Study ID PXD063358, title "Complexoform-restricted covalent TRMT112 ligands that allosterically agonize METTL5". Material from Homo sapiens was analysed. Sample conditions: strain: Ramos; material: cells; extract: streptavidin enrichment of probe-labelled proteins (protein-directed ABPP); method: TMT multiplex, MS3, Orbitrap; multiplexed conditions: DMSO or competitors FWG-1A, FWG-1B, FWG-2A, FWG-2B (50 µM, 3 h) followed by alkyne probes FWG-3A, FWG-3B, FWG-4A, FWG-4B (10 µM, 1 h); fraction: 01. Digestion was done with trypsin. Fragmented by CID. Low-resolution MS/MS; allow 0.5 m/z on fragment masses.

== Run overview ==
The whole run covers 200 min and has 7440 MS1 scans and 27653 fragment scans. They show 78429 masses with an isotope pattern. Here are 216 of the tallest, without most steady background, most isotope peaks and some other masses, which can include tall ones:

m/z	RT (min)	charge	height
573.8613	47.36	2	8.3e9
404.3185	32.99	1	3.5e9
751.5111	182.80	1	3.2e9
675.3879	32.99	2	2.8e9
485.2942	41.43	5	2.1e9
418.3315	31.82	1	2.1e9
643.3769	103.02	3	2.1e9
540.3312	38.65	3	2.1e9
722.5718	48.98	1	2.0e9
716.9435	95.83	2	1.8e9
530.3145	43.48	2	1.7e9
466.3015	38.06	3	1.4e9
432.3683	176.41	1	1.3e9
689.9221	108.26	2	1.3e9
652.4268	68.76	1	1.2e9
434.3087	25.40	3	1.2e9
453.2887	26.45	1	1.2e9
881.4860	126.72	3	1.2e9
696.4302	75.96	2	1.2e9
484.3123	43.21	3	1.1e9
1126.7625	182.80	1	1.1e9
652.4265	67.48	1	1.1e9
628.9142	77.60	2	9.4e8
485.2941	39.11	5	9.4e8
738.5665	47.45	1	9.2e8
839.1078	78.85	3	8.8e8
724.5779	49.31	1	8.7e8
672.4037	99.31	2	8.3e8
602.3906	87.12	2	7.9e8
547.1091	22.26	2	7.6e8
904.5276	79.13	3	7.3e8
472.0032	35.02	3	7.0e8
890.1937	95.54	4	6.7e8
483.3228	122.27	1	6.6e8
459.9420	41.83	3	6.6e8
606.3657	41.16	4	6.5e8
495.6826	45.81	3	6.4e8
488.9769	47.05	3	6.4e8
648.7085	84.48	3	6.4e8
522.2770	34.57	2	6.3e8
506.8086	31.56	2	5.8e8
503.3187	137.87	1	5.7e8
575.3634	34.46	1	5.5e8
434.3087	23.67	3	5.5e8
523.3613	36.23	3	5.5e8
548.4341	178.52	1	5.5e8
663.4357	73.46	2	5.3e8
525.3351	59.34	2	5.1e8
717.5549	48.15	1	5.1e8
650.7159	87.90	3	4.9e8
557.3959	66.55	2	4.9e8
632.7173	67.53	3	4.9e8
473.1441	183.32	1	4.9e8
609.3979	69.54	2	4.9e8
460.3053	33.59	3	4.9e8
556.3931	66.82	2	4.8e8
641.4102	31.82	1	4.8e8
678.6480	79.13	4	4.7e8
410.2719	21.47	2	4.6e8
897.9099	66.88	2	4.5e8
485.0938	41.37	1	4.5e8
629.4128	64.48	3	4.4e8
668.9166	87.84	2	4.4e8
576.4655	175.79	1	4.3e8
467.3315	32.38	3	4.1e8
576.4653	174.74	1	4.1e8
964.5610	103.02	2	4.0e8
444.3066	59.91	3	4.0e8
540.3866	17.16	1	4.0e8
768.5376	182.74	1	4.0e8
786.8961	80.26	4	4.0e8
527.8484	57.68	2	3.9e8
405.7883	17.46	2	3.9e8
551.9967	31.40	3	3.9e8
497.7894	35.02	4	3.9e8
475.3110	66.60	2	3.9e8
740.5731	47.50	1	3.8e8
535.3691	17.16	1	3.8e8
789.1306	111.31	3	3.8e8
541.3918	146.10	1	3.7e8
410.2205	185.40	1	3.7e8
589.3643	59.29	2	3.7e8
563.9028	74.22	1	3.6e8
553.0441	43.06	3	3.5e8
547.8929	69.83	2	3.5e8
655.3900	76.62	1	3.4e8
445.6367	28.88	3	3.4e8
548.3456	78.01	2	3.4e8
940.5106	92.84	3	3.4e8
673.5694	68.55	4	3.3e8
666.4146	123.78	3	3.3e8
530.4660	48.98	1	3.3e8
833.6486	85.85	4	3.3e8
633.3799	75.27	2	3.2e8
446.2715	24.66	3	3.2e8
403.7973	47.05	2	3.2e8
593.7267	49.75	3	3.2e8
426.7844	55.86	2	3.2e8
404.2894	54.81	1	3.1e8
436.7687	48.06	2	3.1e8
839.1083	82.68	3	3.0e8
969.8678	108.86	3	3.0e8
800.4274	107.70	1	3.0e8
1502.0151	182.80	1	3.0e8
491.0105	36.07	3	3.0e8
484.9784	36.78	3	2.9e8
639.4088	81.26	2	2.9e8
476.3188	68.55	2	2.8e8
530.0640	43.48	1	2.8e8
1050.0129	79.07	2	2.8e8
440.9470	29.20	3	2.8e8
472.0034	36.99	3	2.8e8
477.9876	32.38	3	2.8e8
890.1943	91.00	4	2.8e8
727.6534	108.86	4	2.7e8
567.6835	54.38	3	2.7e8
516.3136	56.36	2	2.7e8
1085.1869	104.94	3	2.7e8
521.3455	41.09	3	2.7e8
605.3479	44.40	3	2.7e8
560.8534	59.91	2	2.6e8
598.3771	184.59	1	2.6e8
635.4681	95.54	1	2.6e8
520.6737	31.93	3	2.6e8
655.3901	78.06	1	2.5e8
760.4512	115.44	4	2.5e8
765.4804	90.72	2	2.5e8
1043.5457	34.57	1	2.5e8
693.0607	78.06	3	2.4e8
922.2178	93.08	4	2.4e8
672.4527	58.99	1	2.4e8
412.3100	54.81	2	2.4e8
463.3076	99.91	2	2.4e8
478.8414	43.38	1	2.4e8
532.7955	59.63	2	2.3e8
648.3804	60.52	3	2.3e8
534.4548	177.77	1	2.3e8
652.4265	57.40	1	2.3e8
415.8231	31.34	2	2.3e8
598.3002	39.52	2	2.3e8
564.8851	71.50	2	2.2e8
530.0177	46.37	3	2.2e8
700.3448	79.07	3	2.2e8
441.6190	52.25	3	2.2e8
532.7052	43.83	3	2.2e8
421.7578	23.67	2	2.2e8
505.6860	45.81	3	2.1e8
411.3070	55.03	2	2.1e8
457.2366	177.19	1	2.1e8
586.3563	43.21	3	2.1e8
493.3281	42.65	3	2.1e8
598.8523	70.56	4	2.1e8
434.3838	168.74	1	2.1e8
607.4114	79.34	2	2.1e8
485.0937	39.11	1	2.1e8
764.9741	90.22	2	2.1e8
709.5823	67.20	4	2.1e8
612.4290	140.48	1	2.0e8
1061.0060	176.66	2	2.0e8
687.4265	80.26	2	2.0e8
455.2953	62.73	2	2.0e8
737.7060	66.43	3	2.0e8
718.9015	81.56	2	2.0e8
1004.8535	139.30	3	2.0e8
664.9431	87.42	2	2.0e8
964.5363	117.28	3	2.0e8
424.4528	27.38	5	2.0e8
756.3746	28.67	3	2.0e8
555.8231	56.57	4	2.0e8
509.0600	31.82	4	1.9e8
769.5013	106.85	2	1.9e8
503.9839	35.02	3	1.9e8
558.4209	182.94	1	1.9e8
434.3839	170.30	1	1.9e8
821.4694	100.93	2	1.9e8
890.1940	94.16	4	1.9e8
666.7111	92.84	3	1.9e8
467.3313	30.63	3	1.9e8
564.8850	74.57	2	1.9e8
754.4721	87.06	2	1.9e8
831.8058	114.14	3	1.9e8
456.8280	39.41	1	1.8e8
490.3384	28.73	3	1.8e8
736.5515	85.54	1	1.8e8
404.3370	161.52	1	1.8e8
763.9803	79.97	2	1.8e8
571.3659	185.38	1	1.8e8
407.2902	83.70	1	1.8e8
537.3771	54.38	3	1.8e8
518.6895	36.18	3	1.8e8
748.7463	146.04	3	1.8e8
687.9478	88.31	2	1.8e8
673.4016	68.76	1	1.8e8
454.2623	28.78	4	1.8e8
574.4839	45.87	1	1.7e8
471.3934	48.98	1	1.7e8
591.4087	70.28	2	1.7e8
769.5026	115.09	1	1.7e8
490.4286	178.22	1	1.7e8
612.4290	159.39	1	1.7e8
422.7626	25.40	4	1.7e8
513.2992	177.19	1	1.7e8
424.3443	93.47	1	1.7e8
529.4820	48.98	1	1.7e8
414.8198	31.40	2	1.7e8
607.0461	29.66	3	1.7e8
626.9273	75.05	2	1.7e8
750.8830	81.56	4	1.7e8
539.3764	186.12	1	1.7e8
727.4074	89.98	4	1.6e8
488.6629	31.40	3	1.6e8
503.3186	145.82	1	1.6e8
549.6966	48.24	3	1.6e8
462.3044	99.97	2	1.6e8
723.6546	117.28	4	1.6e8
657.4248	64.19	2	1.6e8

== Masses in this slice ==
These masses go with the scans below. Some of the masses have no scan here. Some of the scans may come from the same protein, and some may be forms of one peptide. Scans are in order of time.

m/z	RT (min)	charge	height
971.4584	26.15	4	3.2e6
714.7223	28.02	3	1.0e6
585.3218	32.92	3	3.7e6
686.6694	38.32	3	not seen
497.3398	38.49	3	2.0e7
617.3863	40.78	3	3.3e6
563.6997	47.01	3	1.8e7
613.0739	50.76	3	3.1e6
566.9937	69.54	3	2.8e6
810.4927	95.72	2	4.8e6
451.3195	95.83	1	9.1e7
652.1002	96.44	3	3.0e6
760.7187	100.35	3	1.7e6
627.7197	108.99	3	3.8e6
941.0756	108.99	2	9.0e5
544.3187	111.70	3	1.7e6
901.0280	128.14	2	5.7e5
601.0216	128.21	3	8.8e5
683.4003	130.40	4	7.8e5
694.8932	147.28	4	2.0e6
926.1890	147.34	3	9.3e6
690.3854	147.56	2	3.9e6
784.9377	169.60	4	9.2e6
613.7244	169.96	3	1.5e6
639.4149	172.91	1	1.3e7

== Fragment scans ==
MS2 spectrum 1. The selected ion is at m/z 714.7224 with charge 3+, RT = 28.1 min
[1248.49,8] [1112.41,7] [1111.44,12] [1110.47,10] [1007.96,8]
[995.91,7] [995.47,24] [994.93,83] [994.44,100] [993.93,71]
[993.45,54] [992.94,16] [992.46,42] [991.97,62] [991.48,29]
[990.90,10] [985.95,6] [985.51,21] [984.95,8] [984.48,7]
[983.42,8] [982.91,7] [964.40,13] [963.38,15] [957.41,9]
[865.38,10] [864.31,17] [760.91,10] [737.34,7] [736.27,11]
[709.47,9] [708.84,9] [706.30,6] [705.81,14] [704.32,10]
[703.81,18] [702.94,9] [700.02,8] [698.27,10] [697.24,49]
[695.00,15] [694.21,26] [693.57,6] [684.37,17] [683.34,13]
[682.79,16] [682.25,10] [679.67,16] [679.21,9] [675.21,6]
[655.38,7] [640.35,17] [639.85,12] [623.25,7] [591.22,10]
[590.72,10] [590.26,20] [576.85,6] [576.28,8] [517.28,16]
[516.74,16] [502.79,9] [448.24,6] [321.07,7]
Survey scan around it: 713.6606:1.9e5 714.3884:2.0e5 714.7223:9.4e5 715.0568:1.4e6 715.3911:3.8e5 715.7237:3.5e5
Peak annotations: b3^2 448.24, b4^2 516.74, b5^2 590.26, y4 623.25, b6^2 640.35, y10^2 675.21, b7^2 704.32, parent-H2O^3 708.84, a1 709.47, y5 736.27, b8^2 760.91, y6 864.31, y6 iso1 865.38, y7 963.38, y8 1110.47
Sequence: [TMTpro]-K[TMTpro]GTHFVQLC[Carbamidomethyl]C[Carbamidomethyl]QR (prob. 0.99)
Source protein: Methylcrotonoyl-CoA carboxylase beta chain, mitochondrial (MCCC2, Q9HCC0)

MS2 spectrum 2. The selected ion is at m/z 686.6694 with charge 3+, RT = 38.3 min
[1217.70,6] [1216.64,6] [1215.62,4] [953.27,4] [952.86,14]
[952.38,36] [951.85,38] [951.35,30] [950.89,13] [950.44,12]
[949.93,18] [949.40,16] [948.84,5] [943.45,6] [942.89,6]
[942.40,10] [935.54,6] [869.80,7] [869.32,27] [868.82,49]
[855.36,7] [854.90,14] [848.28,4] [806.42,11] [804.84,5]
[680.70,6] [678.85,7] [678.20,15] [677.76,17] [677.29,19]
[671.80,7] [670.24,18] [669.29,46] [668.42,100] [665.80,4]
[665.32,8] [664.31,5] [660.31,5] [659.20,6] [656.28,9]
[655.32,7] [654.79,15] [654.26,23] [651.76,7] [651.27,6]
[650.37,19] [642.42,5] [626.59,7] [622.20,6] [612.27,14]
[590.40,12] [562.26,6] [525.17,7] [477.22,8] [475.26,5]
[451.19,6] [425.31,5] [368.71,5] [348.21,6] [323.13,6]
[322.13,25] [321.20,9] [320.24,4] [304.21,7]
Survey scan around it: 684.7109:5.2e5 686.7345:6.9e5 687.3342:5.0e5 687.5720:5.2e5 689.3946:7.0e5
Peak annotations: y2 322.13, y5^2 368.71, y3 451.19, b2 477.22, b3 590.40, b4 677.29, b5 806.42, b12^2 868.82, b6 935.54, b13^2 942.40
Sequence: [TMTpro]-TALSEEEEEEREFR (prob. 0.99)
Source protein: Midasin (MDN1, Q9NU22)

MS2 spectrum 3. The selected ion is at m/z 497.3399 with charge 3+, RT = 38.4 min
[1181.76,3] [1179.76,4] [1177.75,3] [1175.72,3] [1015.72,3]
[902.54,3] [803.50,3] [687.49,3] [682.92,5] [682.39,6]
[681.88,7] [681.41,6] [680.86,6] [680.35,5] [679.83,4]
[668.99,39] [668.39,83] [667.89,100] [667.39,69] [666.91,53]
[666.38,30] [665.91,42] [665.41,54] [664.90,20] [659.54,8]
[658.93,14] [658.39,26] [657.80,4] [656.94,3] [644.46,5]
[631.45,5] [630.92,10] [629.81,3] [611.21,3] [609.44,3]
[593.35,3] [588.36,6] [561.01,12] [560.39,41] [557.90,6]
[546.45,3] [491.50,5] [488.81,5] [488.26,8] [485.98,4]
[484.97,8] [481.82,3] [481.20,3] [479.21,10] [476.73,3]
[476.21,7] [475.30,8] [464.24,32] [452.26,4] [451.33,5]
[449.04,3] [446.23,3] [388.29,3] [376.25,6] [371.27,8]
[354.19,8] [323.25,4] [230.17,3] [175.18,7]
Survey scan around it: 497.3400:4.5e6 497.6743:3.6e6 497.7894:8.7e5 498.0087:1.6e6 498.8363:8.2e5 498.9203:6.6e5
Peak annotations: y1 175.18, y3-NH3 354.19, y3 371.27, b1 376.25, b2 475.30, y7^2 557.90, a3 or b5^2 560.39, b3 588.36, b7^2 658.39, b4 687.49, y4 803.50, y5 902.54, y6 1015.72
Sequence: [TMTpro]-AVIVK[TMTpro]PVR (prob. 0.99)
Source protein: Transcription factor AP-4 (TFAP4, Q01664)

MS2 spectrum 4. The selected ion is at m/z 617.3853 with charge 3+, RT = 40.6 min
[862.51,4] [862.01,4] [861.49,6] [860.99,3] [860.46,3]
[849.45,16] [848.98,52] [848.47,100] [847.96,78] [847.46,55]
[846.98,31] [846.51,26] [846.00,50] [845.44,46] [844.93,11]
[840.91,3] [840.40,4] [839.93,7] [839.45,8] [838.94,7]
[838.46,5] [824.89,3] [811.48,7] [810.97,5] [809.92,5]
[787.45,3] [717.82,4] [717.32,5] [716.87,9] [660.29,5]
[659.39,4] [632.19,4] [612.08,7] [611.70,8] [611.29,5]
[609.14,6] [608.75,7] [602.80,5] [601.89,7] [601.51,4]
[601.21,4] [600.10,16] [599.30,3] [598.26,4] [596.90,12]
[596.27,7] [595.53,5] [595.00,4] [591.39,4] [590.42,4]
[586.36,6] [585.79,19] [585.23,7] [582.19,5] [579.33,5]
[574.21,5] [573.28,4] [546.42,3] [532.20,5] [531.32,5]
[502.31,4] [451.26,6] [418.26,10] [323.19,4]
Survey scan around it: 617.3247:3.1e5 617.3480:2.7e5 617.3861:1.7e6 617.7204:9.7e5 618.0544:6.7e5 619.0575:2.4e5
Peak annotations: b1 418.26, b2 531.32, b3 659.39, y9^2 716.87, b4 787.45, y4 848.47
Sequence: [TMTpro]-LLQQNTQLK[TMTpro]R (prob. 0.95)
Source protein: Transcription factor AP-4 (TFAP4, Q01664)

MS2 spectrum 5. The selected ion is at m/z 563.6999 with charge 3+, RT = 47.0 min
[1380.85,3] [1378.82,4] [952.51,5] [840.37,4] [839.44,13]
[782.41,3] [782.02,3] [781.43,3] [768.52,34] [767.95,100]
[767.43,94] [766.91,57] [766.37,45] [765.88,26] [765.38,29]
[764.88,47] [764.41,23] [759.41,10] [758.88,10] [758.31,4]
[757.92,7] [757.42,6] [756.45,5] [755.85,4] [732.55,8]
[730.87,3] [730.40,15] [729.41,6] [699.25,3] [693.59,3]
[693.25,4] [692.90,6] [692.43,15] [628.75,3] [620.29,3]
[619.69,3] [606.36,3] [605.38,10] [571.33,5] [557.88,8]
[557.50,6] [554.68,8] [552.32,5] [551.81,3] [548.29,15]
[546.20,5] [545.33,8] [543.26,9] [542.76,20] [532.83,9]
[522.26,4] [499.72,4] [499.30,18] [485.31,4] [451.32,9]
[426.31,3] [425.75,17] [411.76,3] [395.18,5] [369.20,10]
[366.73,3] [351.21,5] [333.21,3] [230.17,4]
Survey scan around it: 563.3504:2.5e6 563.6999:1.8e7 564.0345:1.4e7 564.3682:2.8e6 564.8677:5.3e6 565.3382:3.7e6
Peak annotations: b1^2 369.20, b2^2 425.75, y1 451.32, b3^2 499.30, b4^2 542.76, y2 548.29, parent-H2O^3 557.88, b5^2 571.33, y3 605.38, y3 iso1 606.36, y4 692.43, y5 839.44, y5 iso1 840.37, y6 952.51
Sequence: [TMTpro]-K[TMTpro]IFSGPK[TMTpro] (prob. 0.80); [TMTpro]-K[TMTpro]LFSGPK[TMTpro] (prob. 0.10)
These differ only by I and L, which have the same mass.
Source protein: Wings apart-like protein homolog (WAPL, Q7Z5K2) (or a close relative)

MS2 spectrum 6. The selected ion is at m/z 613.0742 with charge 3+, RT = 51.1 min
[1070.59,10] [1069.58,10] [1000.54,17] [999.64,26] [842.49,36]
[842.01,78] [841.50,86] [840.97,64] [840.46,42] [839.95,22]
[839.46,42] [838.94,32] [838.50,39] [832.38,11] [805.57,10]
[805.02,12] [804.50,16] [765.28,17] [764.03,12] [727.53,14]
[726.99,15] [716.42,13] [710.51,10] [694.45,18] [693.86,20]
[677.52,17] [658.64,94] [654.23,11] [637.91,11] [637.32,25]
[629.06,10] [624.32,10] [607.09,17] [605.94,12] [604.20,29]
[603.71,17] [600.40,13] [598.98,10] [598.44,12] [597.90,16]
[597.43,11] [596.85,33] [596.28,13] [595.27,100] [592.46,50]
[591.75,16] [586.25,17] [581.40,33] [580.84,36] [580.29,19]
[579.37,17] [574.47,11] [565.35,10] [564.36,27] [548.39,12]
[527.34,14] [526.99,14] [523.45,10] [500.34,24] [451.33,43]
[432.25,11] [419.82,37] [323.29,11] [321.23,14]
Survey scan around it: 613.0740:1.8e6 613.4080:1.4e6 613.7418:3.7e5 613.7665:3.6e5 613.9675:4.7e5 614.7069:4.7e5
Peak annotations: b2^2 419.82, y1 451.33, y6^2 500.34, y2 564.36, y2 iso1 565.35, b5^2 580.84, parent-H2O^3 607.09, b6^2 637.32, y3 677.52, b7^2 693.86, y7^2 716.42, b2 838.50, y6 999.64, y6 iso1 1000.54
Sequence: [TMTpro]-TK[TMTpro]PPQLLK[TMTpro] (prob. 0.99)
Source protein: Midasin (MDN1, Q9NU22)

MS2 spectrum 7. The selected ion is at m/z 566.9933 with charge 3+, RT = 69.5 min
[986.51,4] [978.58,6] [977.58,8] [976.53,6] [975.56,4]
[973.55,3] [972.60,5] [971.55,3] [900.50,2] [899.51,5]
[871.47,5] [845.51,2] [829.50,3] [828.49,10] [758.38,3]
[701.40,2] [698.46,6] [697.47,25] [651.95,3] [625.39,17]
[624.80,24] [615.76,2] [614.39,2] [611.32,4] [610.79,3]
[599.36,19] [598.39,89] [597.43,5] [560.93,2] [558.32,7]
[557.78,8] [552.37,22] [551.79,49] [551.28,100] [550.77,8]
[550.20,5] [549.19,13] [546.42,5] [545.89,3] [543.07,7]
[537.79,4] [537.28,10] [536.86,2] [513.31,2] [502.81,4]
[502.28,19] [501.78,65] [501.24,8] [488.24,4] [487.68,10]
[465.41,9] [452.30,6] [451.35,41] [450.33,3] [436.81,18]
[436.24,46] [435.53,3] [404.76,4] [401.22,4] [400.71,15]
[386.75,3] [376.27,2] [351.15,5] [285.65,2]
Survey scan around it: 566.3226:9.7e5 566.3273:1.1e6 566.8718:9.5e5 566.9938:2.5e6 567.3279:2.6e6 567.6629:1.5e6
Peak annotations: b1 376.27, b5^2 400.71, b6^2 436.24, y5^2 450.33, y1 451.35, y1 iso1 452.30, b7^2 501.78, b2 513.31, b8^2 551.28, y2 598.39, y2 iso1 599.36, b9^2 624.80, y3 697.47, y3 iso1 698.46, b4 701.40, y4 828.49, y4 iso1 829.50, b6 871.47, y5 899.51, y5 iso1 900.50
Sequence: [TMTpro]-AHGMVAMVFK[TMTpro] (prob. 0.99)
Source protein: Wings apart-like protein homolog (WAPL, Q7Z5K2)

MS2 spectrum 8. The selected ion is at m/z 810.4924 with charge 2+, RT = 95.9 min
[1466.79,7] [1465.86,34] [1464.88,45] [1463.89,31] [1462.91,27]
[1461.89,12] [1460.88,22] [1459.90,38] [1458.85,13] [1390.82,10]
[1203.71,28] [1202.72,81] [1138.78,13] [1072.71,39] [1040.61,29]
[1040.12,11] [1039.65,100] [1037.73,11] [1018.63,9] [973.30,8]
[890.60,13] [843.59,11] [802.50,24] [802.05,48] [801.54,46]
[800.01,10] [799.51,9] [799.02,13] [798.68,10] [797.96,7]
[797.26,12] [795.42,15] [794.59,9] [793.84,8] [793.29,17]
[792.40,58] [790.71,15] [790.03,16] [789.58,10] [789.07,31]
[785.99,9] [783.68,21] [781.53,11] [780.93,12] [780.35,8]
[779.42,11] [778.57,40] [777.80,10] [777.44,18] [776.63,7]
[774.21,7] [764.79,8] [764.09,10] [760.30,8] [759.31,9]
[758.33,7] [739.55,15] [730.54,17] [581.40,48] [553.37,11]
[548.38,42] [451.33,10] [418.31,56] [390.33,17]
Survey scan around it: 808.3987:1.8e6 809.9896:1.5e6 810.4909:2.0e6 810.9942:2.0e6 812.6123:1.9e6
Peak annotations: a1 390.33, b1 418.31, a2 553.37, b2 581.40, y6 730.54, b4 777.44, parent-H2O^2 801.54, y7 843.59, b5 890.60, b6 1018.63, y9 1039.65, y10 1202.72, y10 iso1 1203.71
Sequence: [TMTpro]-LYPVLQQSLVR (prob. 0.98)
Source protein: Exosome complex component MTR3 (EXOSC6, Q5RKV6)

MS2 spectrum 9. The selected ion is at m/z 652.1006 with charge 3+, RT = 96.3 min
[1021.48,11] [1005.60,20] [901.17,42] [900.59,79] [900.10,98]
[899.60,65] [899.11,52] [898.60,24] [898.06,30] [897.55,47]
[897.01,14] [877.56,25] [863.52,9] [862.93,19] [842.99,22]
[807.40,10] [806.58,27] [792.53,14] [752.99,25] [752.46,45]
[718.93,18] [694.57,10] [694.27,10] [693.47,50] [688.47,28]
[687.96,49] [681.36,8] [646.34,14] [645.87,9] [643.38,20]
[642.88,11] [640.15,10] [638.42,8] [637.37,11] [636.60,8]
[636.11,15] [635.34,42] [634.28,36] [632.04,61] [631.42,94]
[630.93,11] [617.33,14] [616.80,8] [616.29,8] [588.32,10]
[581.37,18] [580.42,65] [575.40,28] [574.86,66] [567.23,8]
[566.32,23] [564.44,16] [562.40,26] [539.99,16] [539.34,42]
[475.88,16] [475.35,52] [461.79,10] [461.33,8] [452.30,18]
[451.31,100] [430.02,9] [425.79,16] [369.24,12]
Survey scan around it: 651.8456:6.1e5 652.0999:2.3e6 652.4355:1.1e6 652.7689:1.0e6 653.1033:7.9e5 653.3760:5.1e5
Peak annotations: b1^2 369.24, b2^2 425.79, y1 451.31, y1 iso1 452.30, b3^2 475.35, b4^2 539.34, y2-H2O 562.40, b5^2 574.86, y2 580.42, y2 iso1 581.37, b6^2 631.42, parent-H2O^3 646.34, b7^2 687.96, y3 693.47, y3 iso1 694.27, b8^2 752.46, y4 806.58, y4 iso1 807.40, y5 877.56, y6 1005.60
Sequence: [TMTpro]-K[TMTpro]LVQALLEK[TMTpro] (prob. 0.99)
Source protein: Midasin (MDN1, Q9NU22)

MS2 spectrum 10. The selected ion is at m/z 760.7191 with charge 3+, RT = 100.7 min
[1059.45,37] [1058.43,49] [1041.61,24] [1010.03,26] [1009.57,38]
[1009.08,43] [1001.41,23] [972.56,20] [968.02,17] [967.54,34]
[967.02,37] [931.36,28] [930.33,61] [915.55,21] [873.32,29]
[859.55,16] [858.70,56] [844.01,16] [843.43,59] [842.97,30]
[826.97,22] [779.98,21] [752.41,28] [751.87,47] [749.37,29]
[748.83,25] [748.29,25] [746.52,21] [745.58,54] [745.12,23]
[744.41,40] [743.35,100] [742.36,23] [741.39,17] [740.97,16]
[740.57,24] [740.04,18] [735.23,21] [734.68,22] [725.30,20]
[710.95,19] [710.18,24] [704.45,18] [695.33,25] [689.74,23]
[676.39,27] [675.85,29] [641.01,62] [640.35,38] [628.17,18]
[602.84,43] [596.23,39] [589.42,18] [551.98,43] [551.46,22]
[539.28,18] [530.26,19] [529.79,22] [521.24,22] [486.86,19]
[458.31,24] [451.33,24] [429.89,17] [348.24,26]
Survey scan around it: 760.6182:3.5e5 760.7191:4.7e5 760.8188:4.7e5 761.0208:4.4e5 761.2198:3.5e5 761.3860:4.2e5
Peak annotations: y10^2 529.79, y4 539.28, y5 596.23, b10^2 640.35, b11^2 675.85, b12^2 704.45, b4 745.58, b4 iso1 746.52, b14^2 843.43, b5 858.70, b5 iso1 859.55, y7 873.32, b6 915.55, y8 930.33, y8 iso1 931.36, b7 972.56, y9 1001.41, y10 1058.43, y10 iso1 1059.45
Sequence: [TMTpro]-ITLIIGGSYGAGNYGM[Oxidation]C[Carbamidomethyl]GR (prob. 0.99)
Source protein: Methylcrotonoyl-CoA carboxylase beta chain, mitochondrial (MCCC2, Q9HCC0)

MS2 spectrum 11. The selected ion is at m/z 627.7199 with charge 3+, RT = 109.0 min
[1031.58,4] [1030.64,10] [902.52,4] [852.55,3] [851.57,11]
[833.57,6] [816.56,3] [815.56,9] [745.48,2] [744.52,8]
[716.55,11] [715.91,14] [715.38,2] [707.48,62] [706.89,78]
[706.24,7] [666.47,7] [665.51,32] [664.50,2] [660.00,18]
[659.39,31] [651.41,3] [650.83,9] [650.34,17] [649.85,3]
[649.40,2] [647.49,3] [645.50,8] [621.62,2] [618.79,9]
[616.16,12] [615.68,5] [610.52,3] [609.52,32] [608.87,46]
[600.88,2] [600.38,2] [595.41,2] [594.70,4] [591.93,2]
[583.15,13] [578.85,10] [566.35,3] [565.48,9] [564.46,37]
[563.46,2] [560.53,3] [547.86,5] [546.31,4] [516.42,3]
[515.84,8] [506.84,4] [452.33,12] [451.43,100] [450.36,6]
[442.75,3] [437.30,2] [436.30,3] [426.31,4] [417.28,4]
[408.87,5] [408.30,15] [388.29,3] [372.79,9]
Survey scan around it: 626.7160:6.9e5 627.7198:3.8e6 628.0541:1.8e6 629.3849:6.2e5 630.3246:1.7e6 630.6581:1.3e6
Peak annotations: b4^2 372.79, b5^2 408.30, y1 451.43, y1 iso1 452.33, b7^2 515.84, b2 546.31, y2 564.46, y2 iso1 565.48, b8^2 608.87, y8^2 618.79, b3 645.50, y3-H2O 647.49, b9-H2O^2 650.34, b9^2 659.39, y3 665.51, y3 iso1 666.47, b10-H2O^2 706.89, b10^2 715.91, b4 744.52, b4 iso1 745.48, b5 815.56, b5 iso1 816.56, y4-H2O 833.57, y4 851.57, y4 iso1 852.55, b6 902.52, b7 1030.64, b7 iso1 1031.58
Sequence: [TMTpro]-LQVVASQWTLK[TMTpro] (prob. 0.99)
Source protein: Midasin (MDN1, Q9NU22)

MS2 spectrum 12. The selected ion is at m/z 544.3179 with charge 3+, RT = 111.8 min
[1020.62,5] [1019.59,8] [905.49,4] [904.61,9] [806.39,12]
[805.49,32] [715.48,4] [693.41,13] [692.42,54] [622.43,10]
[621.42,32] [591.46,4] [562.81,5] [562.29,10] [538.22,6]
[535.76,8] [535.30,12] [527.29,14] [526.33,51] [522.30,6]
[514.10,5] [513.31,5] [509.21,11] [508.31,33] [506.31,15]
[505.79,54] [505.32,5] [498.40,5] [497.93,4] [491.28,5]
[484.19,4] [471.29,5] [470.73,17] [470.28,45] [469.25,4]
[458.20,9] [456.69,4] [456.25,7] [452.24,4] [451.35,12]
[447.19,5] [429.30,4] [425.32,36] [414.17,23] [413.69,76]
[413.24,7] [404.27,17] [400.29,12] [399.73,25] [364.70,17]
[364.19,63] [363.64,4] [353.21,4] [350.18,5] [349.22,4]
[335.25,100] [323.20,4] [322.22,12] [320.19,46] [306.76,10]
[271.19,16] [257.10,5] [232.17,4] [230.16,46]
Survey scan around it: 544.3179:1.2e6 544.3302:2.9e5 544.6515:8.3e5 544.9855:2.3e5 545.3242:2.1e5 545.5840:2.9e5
Peak annotations: b2^2 271.19, b3^2 306.76, y2 322.22, b4^2 364.19, b1 404.27, b5^2 413.69, b6^2 470.28, y3-NH3 491.28, b7^2 505.79, y3 508.31, y3 iso1 509.21, a2 513.31, b8^2 562.29, y4 621.42, y4 iso1 622.43, y5 692.42, y5 iso1 693.41, y6 805.49, y6 iso1 806.39, y7 904.61, y7 iso1 905.49, y8 1019.59, y8 iso1 1020.62
Sequence: [TMTpro]-VHADVLALWFR (prob. 0.99)
Source protein: AP-4 complex subunit epsilon-1 (AP4E1, Q9UPM8)

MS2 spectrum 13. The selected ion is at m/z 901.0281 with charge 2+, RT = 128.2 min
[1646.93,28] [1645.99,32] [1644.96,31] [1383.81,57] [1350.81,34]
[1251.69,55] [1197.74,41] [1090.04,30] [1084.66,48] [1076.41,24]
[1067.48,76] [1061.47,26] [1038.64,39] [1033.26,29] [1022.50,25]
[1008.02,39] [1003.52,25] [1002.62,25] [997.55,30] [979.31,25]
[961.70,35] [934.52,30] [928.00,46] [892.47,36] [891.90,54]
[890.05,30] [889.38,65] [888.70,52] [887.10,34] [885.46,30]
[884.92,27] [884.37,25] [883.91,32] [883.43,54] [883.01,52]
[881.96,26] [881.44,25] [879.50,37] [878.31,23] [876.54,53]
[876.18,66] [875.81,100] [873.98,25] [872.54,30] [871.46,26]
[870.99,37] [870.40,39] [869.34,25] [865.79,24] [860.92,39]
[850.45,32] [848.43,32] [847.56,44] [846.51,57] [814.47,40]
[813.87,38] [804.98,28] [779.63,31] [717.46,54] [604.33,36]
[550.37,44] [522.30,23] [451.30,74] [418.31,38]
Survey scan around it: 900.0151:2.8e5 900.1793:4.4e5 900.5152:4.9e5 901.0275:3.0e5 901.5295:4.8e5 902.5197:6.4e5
Peak annotations: b1 418.31, y1 451.30, y2 550.37, b2 604.33, b3 717.46, y5 850.45, parent-H2O^2 891.90, y6 997.55, b6 1022.50, y7 1084.66, y8 1197.74, b8 1251.69, b9 1350.81, y9 1383.81
Sequence: [TMTpro]-LWLSFANDVK[TMTpro] (prob. 0.99)
Source protein: AP-4 complex subunit epsilon-1 (AP4E1, Q9UPM8)

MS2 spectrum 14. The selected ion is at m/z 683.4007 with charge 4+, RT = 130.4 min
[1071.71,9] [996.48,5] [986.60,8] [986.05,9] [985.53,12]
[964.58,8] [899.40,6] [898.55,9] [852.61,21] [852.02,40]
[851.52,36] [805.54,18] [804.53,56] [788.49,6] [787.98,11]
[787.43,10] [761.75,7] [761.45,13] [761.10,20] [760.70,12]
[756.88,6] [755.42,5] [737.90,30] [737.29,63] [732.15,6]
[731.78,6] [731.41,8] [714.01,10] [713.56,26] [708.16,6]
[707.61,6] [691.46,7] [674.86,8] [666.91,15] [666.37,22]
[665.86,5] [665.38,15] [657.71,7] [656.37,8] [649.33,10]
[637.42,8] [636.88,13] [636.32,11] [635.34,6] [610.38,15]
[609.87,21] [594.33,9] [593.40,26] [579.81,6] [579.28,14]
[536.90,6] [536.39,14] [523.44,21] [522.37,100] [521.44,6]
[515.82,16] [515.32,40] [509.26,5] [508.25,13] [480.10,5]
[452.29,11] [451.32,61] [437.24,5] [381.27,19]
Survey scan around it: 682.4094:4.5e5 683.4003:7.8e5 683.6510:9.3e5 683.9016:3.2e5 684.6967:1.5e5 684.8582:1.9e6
Peak annotations: y5^2 381.27, y1 451.32, y1 iso1 452.29, y9^2 515.32, y2 522.37, y2 iso1 523.44, y10^2 579.28, y3 593.40, y3 iso1 594.33, y11^2 636.32, b4 691.46, y13^2 756.88, y5 761.45, b12^2 787.43, b5 804.53, b5 iso1 805.54, b13^2 851.52, b17^2 985.53, b8 1071.71
Sequence: [TMTpro]-TLTALPGLFLQNQPGGGPAAAK[TMTpro] (prob. 0.99)
Source protein: AP-4 complex subunit epsilon-1 (AP4E1, Q9UPM8)

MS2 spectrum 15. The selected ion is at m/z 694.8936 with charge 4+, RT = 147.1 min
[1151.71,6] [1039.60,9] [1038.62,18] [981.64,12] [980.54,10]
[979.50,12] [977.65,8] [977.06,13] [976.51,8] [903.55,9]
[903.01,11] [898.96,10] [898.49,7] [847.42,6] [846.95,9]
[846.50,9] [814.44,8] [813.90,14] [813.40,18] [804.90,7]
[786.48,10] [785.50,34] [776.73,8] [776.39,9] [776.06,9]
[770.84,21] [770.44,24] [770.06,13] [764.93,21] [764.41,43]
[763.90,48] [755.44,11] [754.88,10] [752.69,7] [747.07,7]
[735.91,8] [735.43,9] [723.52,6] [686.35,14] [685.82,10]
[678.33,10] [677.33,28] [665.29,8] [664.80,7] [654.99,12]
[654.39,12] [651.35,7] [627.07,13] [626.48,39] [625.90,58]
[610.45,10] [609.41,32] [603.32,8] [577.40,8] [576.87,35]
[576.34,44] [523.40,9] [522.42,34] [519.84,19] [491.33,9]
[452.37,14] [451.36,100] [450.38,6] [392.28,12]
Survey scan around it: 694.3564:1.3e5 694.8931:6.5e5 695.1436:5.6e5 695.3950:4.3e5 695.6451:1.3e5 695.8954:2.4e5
Peak annotations: y1 451.36, y1 iso1 452.37, y2 522.42, y2 iso1 523.40, b8^2 576.34, y3 609.41, y3 iso1 610.45, b9^2 625.90, b10^2 654.39, y11^2 735.43, y12^2 763.90, b4 785.50, b4 iso1 786.48, y13^2 813.40, b14^2 846.50, y15^2 898.49, b15^2 903.01, b16^2 976.51, b6 981.64, b7 1038.62, b7 iso1 1039.60, b8 1151.71
Sequence: [TMTpro]-IFGYPVGIVGNNGVLFSESAK[TMTpro] (prob. 0.99)
Source protein: Methylcrotonoyl-CoA carboxylase beta chain, mitochondrial (MCCC2, Q9HCC0)

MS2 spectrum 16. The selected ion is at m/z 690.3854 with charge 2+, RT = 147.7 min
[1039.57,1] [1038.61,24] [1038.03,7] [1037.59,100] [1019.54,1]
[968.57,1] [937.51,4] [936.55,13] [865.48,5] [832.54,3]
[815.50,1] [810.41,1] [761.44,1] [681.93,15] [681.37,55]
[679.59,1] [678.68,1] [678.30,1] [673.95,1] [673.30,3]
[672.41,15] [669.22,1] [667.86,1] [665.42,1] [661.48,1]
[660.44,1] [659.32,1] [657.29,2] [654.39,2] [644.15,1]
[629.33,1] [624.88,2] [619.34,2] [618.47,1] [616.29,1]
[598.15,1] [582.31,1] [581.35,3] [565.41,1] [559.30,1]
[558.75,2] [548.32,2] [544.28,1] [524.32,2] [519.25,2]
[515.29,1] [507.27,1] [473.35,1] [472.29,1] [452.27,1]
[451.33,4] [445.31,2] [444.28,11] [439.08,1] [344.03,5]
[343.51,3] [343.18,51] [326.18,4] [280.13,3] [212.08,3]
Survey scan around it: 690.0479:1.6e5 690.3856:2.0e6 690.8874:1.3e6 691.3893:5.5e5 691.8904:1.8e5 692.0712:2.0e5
Peak annotations: y3-NH3 326.18, y3 343.18, y4 444.28, y4 iso1 445.31, b2-NH3 548.32, parent-H2O^2 681.37, b4 865.48, b5 936.55, b5 iso1 937.51, b6 1037.59
Sequence: [TMTpro]-FLNWATPNL (prob. 0.99)
Source protein: Mitochondrial carnitine/acylcarnitine carrier protein (SLC25A20, O43772)

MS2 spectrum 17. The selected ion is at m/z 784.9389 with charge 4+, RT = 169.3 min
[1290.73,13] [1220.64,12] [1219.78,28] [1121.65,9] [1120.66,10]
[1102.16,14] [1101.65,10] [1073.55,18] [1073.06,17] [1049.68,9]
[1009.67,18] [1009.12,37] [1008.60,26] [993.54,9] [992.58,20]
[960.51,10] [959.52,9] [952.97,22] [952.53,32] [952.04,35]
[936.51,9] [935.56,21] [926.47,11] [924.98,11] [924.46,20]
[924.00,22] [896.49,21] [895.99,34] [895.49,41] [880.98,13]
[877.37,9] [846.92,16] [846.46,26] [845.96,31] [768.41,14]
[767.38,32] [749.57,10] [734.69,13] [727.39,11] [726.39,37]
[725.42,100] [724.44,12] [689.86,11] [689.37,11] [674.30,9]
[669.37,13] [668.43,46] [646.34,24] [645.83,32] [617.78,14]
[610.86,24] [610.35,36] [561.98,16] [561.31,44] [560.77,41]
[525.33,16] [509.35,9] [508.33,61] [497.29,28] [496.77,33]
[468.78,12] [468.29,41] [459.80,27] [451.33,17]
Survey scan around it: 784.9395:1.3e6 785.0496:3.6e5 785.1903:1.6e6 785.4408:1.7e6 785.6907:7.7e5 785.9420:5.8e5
Peak annotations: y1 451.33, y6^2 468.29, y7^2 496.77, y2 508.33, y2 iso1 509.35, y3 668.43, y3 iso1 669.37, y4 725.42, y4 iso1 726.39, b14^2 845.96, y14^2 880.98, b15^2 895.49, y15^2 924.00, y6 935.56, y6 iso1 936.51, b16^2 952.04, y16^2 959.52, y7 992.58, y7 iso1 993.54, b17^2 1008.60, b7 1049.68, b18^2 1073.06, b8 1120.66, b9 1219.78, b9 iso1 1220.64, b10 1290.73
Sequence: [TMTpro]-SLQTLAMAVASQNAVLLEGPIGC[Carbamidomethyl]GK[TMTpro] (prob. 0.99)
Source protein: Midasin (MDN1, Q9NU22)

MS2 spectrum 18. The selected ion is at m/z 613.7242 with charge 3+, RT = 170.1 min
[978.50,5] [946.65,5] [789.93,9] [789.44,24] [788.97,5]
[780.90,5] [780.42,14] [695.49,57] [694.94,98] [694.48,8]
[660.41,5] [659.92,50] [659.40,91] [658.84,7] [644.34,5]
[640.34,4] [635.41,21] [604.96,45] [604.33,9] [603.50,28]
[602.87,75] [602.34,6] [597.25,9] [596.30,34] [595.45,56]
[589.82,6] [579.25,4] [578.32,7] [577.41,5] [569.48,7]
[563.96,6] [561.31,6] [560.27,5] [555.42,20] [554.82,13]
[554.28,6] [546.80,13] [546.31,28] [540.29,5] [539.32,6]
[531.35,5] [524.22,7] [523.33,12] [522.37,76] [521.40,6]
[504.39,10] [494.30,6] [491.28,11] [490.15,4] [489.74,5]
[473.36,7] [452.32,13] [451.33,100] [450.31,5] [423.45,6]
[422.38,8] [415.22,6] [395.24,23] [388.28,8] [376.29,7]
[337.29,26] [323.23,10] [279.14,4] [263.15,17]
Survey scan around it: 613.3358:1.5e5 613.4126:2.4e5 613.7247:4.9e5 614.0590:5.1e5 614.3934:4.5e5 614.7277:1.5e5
Peak annotations: y1 451.33, b6^2 489.74, y2-H2O 504.39, y2 522.37, y2 iso1 523.33, b7^2 546.31, b8^2 602.87, y3 635.41, b9^2 659.40, y10^2 694.48, b6 978.50
Sequence: [TMTpro]-FLNGLEILLAK[TMTpro] (prob. 0.90)
Source protein: Midasin (MDN1, Q9NU22)

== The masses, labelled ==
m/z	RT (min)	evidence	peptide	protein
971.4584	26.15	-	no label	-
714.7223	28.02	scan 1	[TMTpro]-K[TMTpro]GTHFVQLC[Carbamidomethyl]C[Carbamidomethyl]QR	MCCC2
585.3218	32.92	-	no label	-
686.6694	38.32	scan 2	[TMTpro]-TALSEEEEEEREFR	MDN1
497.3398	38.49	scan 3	[TMTpro]-AVIVK[TMTpro]PVR	TFAP4
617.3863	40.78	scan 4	[TMTpro]-LLQQNTQLK[TMTpro]R	TFAP4
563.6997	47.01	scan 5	[TMTpro]-K[TMTpro]IFSGPK[TMTpro] (I or L uncertain)	WAPL (or a close relative)
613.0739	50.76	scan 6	[TMTpro]-TK[TMTpro]PPQLLK[TMTpro]	MDN1
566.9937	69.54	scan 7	[TMTpro]-AHGMVAMVFK[TMTpro]	WAPL
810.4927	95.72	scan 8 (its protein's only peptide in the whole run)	[TMTpro]-LYPVLQQSLVR	EXOSC6 (rests on one peptide)
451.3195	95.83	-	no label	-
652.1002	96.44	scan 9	[TMTpro]-K[TMTpro]LVQALLEK[TMTpro]	MDN1
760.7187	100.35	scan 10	[TMTpro]-ITLIIGGSYGAGNYGM[Oxidation]C[Carbamidomethyl]GR	MCCC2
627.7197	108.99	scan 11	[TMTpro]-LQVVASQWTLK[TMTpro]	MDN1
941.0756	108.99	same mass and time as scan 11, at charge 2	[TMTpro]-LQVVASQWTLK[TMTpro]	MDN1
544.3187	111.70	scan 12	[TMTpro]-VHADVLALWFR	AP4E1
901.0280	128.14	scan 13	[TMTpro]-LWLSFANDVK[TMTpro]	AP4E1
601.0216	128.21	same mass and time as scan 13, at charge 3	[TMTpro]-LWLSFANDVK[TMTpro]	AP4E1
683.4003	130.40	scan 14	[TMTpro]-TLTALPGLFLQNQPGGGPAAAK[TMTpro]	AP4E1
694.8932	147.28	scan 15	[TMTpro]-IFGYPVGIVGNNGVLFSESAK[TMTpro]	MCCC2
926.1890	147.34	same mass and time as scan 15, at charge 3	[TMTpro]-IFGYPVGIVGNNGVLFSESAK[TMTpro]	MCCC2
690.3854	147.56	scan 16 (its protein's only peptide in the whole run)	[TMTpro]-FLNWATPNL	SLC25A20 (rests on one peptide)
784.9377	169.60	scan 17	[TMTpro]-SLQTLAMAVASQNAVLLEGPIGC[Carbamidomethyl]GK[TMTpro]	MDN1
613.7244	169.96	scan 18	[TMTpro]-FLNGLEILLAK[TMTpro]	MDN1
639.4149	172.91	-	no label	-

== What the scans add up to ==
- Scans 1, 10 and 15: 3 peptides of Methylcrotonoyl-CoA carboxylase beta chain, mitochondrial (MCCC2, Q9HCC0). These scans cover residues 362-394 and 437-455 of its 563 residues.
- Scans 2, 6, 9, 11, 17 and 18: 6 peptides of Midasin (MDN1, Q9NU22). These scans cover residues 311-335, 349-356, 2406-2414, 2848-2858, 3562-3575 and 3773-3783 of its 5596 residues.
- Scans 3 and 4: 2 peptides of Transcription factor AP-4 (TFAP4, Q01664). These scans cover residues 106-115 and 295-302 of its 338 residues.
- Scans 5 and 7: 2 peptides of Wings apart-like protein homolog (WAPL, Q7Z5K2). These scans cover residues 541-547 and 696-705 of its 1190 residues. 1 of the peptides could also come from a close relative.
- Scans 12, 13 and 14: 3 peptides of AP-4 complex subunit epsilon-1 (AP4E1, Q9UPM8). These scans cover residues 8-29, 1044-1053 and 1106-1116 of its 1137 residues.